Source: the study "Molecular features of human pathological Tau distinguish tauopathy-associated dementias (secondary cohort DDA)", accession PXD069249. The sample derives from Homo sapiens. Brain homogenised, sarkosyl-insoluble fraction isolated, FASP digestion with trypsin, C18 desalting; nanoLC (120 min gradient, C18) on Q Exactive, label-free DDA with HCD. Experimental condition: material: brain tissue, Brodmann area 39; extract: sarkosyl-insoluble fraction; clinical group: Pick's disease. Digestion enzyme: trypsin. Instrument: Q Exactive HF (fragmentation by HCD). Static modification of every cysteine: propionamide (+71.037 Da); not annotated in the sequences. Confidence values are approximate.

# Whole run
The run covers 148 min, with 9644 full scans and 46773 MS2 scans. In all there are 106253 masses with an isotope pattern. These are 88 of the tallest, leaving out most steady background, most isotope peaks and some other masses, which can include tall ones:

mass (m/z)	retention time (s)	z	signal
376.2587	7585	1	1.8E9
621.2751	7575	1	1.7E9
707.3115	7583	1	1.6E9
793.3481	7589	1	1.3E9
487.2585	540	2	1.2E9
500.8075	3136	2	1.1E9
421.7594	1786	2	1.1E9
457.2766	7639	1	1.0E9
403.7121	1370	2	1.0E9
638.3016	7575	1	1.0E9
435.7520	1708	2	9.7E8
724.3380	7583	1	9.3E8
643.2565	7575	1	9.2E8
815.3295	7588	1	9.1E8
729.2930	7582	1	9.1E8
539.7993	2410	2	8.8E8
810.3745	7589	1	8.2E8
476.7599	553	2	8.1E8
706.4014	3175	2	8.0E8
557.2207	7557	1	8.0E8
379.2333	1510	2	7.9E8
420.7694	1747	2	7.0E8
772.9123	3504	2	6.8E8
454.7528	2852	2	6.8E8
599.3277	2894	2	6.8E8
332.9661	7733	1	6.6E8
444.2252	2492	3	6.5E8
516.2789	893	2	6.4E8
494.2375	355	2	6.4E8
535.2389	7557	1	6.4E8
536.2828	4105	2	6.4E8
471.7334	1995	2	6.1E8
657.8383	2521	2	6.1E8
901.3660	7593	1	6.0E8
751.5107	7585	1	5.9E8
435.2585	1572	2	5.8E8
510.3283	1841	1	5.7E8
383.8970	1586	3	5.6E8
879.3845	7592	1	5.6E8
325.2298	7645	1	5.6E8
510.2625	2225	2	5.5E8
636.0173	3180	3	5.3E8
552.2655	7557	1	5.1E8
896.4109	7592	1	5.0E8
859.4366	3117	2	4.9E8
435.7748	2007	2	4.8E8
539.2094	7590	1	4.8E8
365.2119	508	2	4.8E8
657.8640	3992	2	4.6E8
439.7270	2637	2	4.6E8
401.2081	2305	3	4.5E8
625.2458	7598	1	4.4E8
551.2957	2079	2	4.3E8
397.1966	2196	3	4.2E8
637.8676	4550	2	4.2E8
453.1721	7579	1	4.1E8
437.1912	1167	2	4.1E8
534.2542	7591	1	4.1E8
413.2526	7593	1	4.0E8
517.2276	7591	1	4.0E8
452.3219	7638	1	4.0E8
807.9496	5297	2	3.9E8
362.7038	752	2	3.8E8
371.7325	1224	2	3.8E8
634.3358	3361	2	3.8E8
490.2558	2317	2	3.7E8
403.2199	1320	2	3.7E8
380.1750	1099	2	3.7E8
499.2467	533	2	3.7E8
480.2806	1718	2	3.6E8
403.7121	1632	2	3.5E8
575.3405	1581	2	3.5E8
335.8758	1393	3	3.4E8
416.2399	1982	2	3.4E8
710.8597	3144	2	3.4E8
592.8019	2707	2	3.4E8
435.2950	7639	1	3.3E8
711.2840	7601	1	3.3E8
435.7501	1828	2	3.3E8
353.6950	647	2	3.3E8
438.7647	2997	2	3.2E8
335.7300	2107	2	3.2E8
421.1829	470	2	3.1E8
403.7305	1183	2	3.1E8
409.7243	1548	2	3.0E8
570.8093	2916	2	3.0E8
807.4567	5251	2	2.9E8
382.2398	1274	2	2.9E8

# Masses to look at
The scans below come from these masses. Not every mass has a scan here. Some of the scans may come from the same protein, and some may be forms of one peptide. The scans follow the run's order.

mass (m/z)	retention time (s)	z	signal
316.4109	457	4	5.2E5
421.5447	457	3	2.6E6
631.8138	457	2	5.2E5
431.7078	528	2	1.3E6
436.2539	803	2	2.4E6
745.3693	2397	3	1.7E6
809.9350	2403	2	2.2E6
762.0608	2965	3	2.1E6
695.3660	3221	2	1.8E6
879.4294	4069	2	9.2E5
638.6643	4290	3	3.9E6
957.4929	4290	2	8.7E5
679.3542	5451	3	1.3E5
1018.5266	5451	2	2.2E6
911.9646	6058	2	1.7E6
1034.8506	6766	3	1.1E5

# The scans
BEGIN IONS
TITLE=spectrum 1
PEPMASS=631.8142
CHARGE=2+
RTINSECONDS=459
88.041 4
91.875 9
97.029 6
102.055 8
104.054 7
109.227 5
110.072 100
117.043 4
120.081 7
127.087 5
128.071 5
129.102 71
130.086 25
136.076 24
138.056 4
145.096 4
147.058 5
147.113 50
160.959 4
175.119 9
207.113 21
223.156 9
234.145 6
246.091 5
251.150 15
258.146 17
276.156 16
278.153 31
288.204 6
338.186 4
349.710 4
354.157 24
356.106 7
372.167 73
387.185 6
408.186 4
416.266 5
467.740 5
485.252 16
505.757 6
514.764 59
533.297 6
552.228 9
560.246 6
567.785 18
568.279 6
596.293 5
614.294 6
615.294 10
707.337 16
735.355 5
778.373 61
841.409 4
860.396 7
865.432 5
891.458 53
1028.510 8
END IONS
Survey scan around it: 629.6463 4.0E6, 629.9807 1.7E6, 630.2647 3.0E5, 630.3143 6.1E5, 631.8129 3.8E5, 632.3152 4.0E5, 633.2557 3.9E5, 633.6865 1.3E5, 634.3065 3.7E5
Peak assignments:
y1 +K: 147.113
y2 +E: 276.156
y4 +KE: 533.297
y5 +C: 707.337
y6 +A: 778.373
y7 +L: 891.458
y8 +H: 1028.510
y8++: 514.764
y9++ +Y: 596.293
b3 +AYH: 372.167
b4 +L: 485.252
y1-H2O: 129.102
y1-NH3: 130.086
y2-H2O: 258.146
y3-H2O: 387.185
y8-H2O++: 505.757
b3-H2O: 354.157
b7-NH3: 841.409
a2: 207.113
internal-HL-CO: 223.156
internal-AC: 246.091
internal-HL: 251.150
Imm-E: 102.055
Imm-H: 110.072
Imm-Y: 136.076
Putative peptide: AYHLACKEEK
Certainty: 0.99
Not ruled out: -
Protein: Protein kinase C and casein kinase substrate in neurons protein 1 (PACSIN1, Q9BY11)

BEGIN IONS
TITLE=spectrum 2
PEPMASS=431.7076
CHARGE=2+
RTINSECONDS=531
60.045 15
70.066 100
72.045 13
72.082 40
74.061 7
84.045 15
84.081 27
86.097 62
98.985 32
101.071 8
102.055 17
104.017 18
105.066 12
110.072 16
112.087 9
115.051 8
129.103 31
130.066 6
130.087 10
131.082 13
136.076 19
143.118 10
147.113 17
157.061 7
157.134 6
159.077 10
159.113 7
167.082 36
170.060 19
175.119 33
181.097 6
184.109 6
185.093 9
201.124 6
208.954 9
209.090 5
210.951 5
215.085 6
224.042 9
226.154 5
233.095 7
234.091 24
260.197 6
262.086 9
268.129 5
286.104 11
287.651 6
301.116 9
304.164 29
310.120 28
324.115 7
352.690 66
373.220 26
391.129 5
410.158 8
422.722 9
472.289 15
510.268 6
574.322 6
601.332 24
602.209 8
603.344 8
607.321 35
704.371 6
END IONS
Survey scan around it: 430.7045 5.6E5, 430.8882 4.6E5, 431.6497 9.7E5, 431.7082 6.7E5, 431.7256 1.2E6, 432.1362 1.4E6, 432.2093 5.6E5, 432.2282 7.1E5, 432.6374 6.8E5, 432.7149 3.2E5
Peak assignments:
y1 +R: 175.119
y3 +PT: 373.220
y4 +V: 472.289
y5 +E: 601.332
b2 +SC: 262.086
b3 +E: 391.129
a1: 60.045
a2: 234.091
Imm-P: 70.066
Imm-V: 72.082
Imm-T: 74.061
Imm-E-H2O: 84.045
Imm-E: 102.055
Imm-R-NH3: 112.087
Putative peptide: SCEVPTR
Certainty: 0.95
Not ruled out: -
Protein: Isoform 1 of Complement decay-accelerating factor (CD55, P08174-2) (or a close relative)

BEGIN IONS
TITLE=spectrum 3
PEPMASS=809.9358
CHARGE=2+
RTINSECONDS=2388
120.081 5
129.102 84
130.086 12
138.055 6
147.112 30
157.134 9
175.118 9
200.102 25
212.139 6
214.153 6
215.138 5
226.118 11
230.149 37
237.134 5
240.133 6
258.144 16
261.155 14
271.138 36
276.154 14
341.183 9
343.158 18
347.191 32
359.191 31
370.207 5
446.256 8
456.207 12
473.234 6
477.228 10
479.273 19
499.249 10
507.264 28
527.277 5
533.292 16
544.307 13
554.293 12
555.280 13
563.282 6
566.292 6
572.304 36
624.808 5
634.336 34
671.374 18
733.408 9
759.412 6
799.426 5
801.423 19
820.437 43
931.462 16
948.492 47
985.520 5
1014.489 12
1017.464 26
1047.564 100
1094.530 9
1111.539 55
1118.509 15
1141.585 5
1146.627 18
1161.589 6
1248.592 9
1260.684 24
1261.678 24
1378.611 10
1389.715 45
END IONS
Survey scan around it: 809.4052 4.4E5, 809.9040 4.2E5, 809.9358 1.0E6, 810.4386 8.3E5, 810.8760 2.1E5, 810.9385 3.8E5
Peak assignments:
y1 +K: 147.112
y2 +E: 276.154
y3 +A: 347.191
y4 +V: 446.256
y5 +S: 533.292
y6 +T: 634.336
y7 +V: 733.408
y8 +S: 820.437
y9 +Q: 948.492
y10 +V: 1047.564
y11 +V: 1146.627
y12 +N: 1260.684
y13 +E: 1389.715
y14++ +K: 759.412
b2 +TK: 230.149
b3 +E: 359.191
b4 +N: 473.234
b5 +V: 572.304
b6 +V: 671.374
b7 +Q: 799.426
b9 +SV: 985.520
y1-H2O: 129.102
y1-NH3: 130.086
y2-H2O: 258.144
y9-NH3: 931.462
b2-H2O: 212.139
b3-H2O: 341.183
b4-NH3: 456.207
b5-H2O: 554.293
b5-NH3: 555.280
a5: 544.307
precursor-NH3++: 801.423
internal-ENV: 343.158
y12 13C: 1261.678
Putative peptide: TKENVVQSVTSVAEK
Certainty: 0.99
Not ruled out: -
Protein: Gamma-synuclein (SNCG, O76070)

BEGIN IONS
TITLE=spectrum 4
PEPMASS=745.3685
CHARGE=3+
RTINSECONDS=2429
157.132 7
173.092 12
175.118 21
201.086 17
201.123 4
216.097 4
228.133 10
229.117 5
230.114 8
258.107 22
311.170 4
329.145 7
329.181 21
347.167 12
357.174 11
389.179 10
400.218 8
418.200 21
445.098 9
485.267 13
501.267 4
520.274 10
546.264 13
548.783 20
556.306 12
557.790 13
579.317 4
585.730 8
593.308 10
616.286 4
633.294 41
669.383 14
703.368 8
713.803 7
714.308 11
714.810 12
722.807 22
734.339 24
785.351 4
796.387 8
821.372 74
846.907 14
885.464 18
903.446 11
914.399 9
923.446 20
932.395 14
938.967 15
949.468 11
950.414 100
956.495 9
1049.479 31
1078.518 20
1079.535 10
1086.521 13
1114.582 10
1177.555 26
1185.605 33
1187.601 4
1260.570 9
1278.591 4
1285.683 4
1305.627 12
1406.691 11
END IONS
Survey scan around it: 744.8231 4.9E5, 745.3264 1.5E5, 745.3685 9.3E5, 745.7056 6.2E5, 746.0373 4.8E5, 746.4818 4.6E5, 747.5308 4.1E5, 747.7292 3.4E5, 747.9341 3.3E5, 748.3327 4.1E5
Peak assignments:
y1 +R: 175.118
y3 +GD: 347.167
y4 +A: 418.200
y5 +Q: 546.264
y6 +S: 633.294
y7 +T: 734.339
y8 +S: 821.372
y9 +E: 950.414
y10 +V: 1049.479
y12 +GA: 1177.555
y13 +T: 1278.591
b3 +KAE: 329.181
b5 +GV: 485.267
b6 +A: 556.306
b7 +L: 669.383
b9 +TN[+0.9840]: 885.464
b10 +A: 956.495
b12 +TG: 1114.582
b12++: 557.790
b13 +A: 1185.605
b13++: 593.308
y9-H2O: 932.395
y13-H2O: 1260.570
b3-H2O: 311.170
b11-H2O++: 520.274
b12-H2O++: 548.783
internal-AT: 173.092
internal-AE: 201.086
internal-VE-CO: 201.123
internal-SQ: 216.097
internal-GVA: 228.133
internal-VE: 229.117
internal-ATG: 230.114
internal-AEG: 258.107
internal-AEGV: 357.174
Putative peptide: KAEGVALTN[+0.9840]ATGAVESTSQAGDR
Certainty: 0.98
Not ruled out: -
Protein: Protein kinase C and casein kinase substrate in neurons protein 1 (PACSIN1, Q9BY11)

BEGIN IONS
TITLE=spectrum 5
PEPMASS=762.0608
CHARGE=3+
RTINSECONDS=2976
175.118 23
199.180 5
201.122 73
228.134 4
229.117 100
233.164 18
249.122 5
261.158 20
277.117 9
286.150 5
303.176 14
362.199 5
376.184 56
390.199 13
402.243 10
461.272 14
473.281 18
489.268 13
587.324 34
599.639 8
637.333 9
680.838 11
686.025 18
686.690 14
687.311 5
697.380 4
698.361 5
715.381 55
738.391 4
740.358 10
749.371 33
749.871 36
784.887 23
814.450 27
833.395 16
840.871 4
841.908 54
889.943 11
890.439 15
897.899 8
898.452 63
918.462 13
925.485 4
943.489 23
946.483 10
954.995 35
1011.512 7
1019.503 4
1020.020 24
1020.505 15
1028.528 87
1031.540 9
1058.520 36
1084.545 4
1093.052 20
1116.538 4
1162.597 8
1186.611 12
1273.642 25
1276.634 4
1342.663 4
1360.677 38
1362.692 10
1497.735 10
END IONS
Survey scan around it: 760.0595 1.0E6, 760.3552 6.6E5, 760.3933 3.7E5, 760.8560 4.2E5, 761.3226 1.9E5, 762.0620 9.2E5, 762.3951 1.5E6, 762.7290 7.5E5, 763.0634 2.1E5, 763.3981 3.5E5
Peak assignments:
y1 +R: 175.118
y2 +Q: 303.176
y3 +V: 402.243
y4 +A: 473.281
y5 +N: 587.324
y6 +Q: 715.381
y7 +V: 814.450
y8 +E: 943.489
y9 +D: 1058.520
y10 +K: 1186.611
y11 +S: 1273.642
y12 +S: 1360.677
y12++: 680.838
y13 +H: 1497.735
y13++: 749.371
y14++ +A: 784.887
y15++ +N: 841.908
y16++ +L: 898.452
y17++ +L: 954.995
y18++ +F: 1028.528
y18+++: 686.025
y19++ +E: 1093.052
b2 +VE: 229.117
b3 +F: 376.184
b4 +L: 489.268
b9: 1011.512
y2-NH3: 286.150
y6-NH3: 698.361
y8-H2O: 925.485
y12-H2O: 1342.663
y13-H2O++: 740.358
y15-NH3++: 833.395
y16-NH3++: 889.943
y17-NH3++: 946.483
y18-NH3++: 1020.020
y19-NH3++: 1084.545
a2: 201.122
a4: 461.272
internal-LN: 228.134
internal-FL-CO: 233.164
internal-EF-CO: 249.122
internal-FL: 261.158
internal-EF: 277.117
internal-EFL: 390.199
y13++ 13C: 749.871
y16-NH3++ 13C: 890.439
Putative peptide: VEFLLNAHSSKDEVQNAVQR
Certainty: 0.99
Not ruled out: -
Protein: Collagen alpha-3(VI) chain (COL6A3, P12111)

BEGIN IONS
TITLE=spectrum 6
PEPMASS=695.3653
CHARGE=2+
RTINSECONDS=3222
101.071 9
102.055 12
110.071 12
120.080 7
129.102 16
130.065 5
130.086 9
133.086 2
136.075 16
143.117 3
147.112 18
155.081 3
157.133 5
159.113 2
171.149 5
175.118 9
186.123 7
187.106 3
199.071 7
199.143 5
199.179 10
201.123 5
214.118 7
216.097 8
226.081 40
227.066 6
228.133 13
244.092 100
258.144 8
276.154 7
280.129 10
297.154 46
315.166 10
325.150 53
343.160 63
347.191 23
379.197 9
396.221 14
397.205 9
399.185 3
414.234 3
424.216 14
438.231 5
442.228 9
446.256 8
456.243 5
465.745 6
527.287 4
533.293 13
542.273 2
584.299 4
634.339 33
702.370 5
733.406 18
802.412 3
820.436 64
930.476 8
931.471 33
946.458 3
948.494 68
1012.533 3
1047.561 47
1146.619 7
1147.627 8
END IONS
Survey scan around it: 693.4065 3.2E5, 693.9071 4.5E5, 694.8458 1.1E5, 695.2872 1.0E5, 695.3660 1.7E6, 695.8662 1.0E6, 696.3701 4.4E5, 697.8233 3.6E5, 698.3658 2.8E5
Relative to scan 3, the neutral mass is about 229.14 Da lighter. The peaks in common include that scan's y3, y4, y5, y6, y7, y8, y9 and y10. Moved by the same mass: that scan's b4 to 244.092 (b2 here), b5 to 343.160 (b3 here), b6 to 442.228 (b4 here).
Peak assignments:
y1 +K: 147.112
y2 +E: 276.154
y3 +A: 347.191
y4 +V: 446.256
y5 +S: 533.293
y6 +T: 634.339
y7 +V: 733.406
y8 +S: 820.436
y9 +Q: 948.494
y10 +V: 1047.561
b2 +EN: 244.092
b3 +V: 343.160
b4 +V: 442.228
y1-H2O: 129.102
y1-NH3: 130.086
y2-H2O: 258.144
y9-H2O: 930.476
y9-NH3: 931.471
y9-H2O++: 465.745
b2-H2O: 226.081
b2-NH3: 227.066
b3-H2O: 325.150
b4-H2O: 424.216
a1: 102.055
a2: 216.097
a3: 315.166
a4: 414.234
internal-SV-CO: 159.113
internal-VV-CO: 171.149
internal-NV-CO: 186.123
internal-SV: 187.106
internal-VV: 199.143
internal-VT: 201.123
internal-NV: 214.118
internal-VQ: 228.133
Imm-Q: 101.071
Putative peptide: ENVVQSVTSVAEK
Certainty: 0.99
Not ruled out: -
Protein: Gamma-synuclein (SNCG, O76070)

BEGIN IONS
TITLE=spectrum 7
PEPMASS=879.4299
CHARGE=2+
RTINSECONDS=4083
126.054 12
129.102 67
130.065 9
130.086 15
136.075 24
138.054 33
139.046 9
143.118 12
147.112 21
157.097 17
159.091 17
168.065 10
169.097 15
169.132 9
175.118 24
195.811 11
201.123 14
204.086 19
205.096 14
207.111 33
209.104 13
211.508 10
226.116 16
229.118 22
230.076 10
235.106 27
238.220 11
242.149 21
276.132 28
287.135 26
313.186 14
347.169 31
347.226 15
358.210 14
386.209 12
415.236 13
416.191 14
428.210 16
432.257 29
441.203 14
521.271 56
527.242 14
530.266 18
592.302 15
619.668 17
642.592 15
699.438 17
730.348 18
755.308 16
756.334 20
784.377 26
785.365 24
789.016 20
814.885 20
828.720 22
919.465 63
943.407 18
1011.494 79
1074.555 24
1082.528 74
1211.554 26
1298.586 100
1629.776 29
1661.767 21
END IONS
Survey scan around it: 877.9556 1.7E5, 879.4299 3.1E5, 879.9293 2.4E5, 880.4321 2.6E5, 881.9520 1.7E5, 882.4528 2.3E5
Peak assignments:
y1 +K: 147.112
y3 +VT: 347.226
y4 +C: 521.271
y5 +A: 592.302
y9: 1011.494
y10 +A: 1082.528
y11 +E: 1211.554
y12 +S: 1298.586
b4: 347.169
y1-H2O: 129.102
y1-NH3: 130.086
internal-AFG: 276.132
Putative peptide: AAFGLSEAGFNTACVTK
Certainty: 0.99
Not ruled out: -
Protein: Succinate dehydrogenase [ubiquinone] flavoprotein subunit, mitochondrial (SDHA, P31040)

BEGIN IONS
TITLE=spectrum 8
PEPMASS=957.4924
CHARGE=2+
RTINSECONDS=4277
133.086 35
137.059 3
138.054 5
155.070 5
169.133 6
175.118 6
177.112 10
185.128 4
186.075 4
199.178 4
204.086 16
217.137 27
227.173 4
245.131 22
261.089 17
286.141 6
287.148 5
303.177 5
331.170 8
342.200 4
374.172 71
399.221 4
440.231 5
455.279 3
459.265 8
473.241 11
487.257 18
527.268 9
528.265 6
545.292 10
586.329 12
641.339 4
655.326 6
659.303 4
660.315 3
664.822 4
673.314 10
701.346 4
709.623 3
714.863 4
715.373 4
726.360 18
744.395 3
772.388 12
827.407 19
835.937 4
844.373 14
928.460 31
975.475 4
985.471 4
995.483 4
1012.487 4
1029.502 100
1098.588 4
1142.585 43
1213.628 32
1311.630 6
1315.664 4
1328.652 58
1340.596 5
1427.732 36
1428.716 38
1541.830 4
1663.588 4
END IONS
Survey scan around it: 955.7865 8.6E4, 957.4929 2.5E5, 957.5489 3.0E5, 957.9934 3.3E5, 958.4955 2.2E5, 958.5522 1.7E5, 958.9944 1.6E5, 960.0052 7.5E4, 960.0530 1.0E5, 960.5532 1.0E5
Peak assignments:
y1 +R: 175.118
y2 +Q: 303.177
y3 +H: 440.231
y4 +S: 527.268
y5 +Q: 655.326
y6 +A: 726.360
y7 +T: 827.407
y8 +T: 928.460
y9 +T: 1029.502
y10 +I: 1142.585
y11 +A: 1213.628
y12 +D: 1328.652
y12++: 664.822
y13 +V: 1427.732
b2 +IM: 245.131
b3 +E: 374.172
b4 +I: 487.257
b5 +V: 586.329
b6 +D: 701.346
b7 +A: 772.388
y9-NH3: 1012.487
y12-NH3: 1311.630
a2: 217.137
a4: 459.265
a7: 744.395
internal-AI: 185.128
internal-ME: 261.089
internal-VDA: 286.141
internal-EIV: 342.200
internal-IVDA: 399.221
internal-MEIV: 473.241
Putative peptide: IMEIVDAITTTAQSHQR
Certainty: 0.98
Not ruled out: -
Protein: ATP-dependent 6-phosphofructokinase, muscle type (PFKM, P08237)

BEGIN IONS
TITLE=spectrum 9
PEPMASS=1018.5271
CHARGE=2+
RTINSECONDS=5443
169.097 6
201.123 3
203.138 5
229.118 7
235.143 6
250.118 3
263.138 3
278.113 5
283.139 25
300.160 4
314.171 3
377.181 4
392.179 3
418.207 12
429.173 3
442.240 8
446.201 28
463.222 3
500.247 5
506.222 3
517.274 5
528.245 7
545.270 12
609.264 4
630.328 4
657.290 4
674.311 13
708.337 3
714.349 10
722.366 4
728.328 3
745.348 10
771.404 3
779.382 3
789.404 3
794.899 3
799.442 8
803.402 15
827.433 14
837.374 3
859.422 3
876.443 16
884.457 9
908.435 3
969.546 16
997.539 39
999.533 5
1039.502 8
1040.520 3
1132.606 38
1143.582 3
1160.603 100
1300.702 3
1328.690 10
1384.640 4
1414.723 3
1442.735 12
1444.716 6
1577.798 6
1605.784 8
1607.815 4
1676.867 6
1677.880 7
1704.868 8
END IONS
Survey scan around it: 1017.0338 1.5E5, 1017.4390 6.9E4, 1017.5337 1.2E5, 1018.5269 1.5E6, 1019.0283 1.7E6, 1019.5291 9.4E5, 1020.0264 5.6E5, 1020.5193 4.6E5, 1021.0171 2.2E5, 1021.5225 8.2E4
Peak assignments:
y2 +AI: 203.138
y8: 876.443
y9 +Y: 1039.502
b4: 442.240
b7 +SGQ: 714.349
b8 +L: 827.433
b9 +G: 884.457
b10 +L: 997.539
b11 +Y: 1160.603
b13 +PA: 1328.690
b14 +N: 1442.735
b15 +Y: 1605.784
b15++: 803.402
b16 +V: 1704.868
y3-H2O: 314.171
y8-NH3: 859.422
b11-NH3: 1143.582
a8: 799.442
a10: 969.546
a11: 1132.606
a13: 1300.702
a15: 1577.798
a16: 1676.867
internal-PA: 169.097
internal-LD-CO: 201.123
internal-LD: 229.118
internal-YV-CO: 235.143
internal-NY-CO: 250.118
internal-YV: 263.138
internal-NY: 278.113
internal-PAN: 283.139
internal-NYV: 377.181
internal-YVE: 392.179
internal-YPAN: 446.201
internal-NYVE: 506.222
internal-PANYV: 545.270
internal-PANYVE: 674.311
a16 13C: 1677.880
Putative peptide: GRLDSGQLGLYPANYVEAI
Certainty: 0.99
Not ruled out: -
Protein: Protein kinase C and casein kinase substrate in neurons protein 1 (PACSIN1, Q9BY11)

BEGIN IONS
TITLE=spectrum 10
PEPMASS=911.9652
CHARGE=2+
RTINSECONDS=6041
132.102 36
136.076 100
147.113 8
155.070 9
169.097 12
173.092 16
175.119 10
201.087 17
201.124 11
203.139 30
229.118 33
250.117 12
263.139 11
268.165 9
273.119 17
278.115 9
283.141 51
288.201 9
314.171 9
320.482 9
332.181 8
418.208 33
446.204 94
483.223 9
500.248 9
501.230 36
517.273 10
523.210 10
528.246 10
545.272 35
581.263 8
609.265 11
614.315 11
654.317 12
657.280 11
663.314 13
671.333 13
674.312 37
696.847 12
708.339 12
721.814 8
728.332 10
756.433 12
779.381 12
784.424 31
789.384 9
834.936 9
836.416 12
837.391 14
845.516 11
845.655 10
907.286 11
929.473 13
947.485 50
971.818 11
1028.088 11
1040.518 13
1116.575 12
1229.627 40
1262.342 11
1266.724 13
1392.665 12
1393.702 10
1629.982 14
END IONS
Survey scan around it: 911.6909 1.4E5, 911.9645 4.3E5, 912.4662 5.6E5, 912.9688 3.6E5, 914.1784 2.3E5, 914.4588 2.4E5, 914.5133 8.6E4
Compared with scan 9, the neutral mass is about 213.12 Da lighter. The peaks in common include scan 9's y2. Moved by the same mass: that scan's b4 to 229.118 (b2 here), b7 to 501.230 (b5 here), b8 to 614.315 (b6 here), b9 to 671.333 (b7 here), b10 to 784.424 (b8 here).
Peak assignments:
y1 +I: 132.102
y2 +A: 203.139
y3 +E: 332.181
y7: 779.381
b2 +LD: 229.118
b5 +SGQ: 501.230
b6 +L: 614.315
b7 +G: 671.333
b8 +L: 784.424
b9 +Y: 947.485
b12 +PAN: 1229.627
b13 +Y: 1392.665
y3-H2O: 314.171
b5-H2O: 483.223
b7-NH3: 654.317
b9-H2O: 929.473
a2: 201.124
internal-SGQ: 273.119
internal-PAN: 283.141
internal-YPAN: 446.204
internal-PANYV: 545.272
internal-PANYVE: 674.312
Imm-Y: 136.076
Putative peptide: LDSGQLGLYPANYVEAI
Certainty: 0.99
Not ruled out: -
Protein: Protein kinase C and casein kinase substrate in neurons protein 1 (PACSIN1, Q9BY11)

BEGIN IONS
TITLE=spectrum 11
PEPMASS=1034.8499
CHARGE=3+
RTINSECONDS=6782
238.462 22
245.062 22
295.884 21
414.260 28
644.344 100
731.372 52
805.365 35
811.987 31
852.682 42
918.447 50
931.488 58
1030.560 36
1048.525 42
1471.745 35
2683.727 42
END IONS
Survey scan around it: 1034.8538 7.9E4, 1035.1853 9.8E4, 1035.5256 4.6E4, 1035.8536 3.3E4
Peak assignments:
y6: 644.344
y7 +S: 731.372
y9 +SL: 931.488
y10 +V: 1030.560
y14: 1471.745
b8: 805.365
b9 +L: 918.447
Putative peptide: M[+15.9949]GVEAVMALLEGTPDTPACVVSLSGNQAVR
Certainty: 0.30
Not ruled out: MGVEAVM[+15.9949]ALLEGTPDTPACVVSLSGNQAVR - 0.30
Protein: ATP-dependent 6-phosphofructokinase, muscle type (PFKM, P08237), if the peptide is right

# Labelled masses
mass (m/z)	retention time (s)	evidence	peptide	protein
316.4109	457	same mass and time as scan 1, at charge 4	AYHLACKEEK	PACSIN1
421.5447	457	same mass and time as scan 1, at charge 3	AYHLACKEEK	PACSIN1
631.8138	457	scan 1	AYHLACKEEK	PACSIN1
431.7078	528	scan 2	SCEVPTR	CD55 (or a close relative)
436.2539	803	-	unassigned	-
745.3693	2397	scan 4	KAEGVALTN[+0.9840]ATGAVESTSQAGDR	PACSIN1
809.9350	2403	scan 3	TKENVVQSVTSVAEK	SNCG
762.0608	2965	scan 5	VEFLLNAHSSKDEVQNAVQR	COL6A3
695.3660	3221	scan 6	ENVVQSVTSVAEK	SNCG
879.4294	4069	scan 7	AAFGLSEAGFNTACVTK	SDHA
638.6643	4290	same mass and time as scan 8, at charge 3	IMEIVDAITTTAQSHQR	PFKM
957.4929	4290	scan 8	IMEIVDAITTTAQSHQR	PFKM
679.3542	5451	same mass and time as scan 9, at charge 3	GRLDSGQLGLYPANYVEAI	PACSIN1
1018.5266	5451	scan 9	GRLDSGQLGLYPANYVEAI	PACSIN1
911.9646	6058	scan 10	LDSGQLGLYPANYVEAI	PACSIN1
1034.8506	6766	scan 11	M[+15.9949]GVEAVMALLEGTPDTPACVVSLSGNQAVR (only a guess)	PFKM, if the peptide is right

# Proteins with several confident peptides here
- Scans 1, 4, 9 and 10: 4 peptides of Protein kinase C and casein kinase substrate in neurons protein 1 (PACSIN1, Q9BY11). These scans cover residues 159-168, 322-344 and 426-444 of its 444 residues.
- Scans 3 and 6: 2 peptides of Gamma-synuclein (SNCG, O76070). These scans cover residues 44-58 of its 127 residues.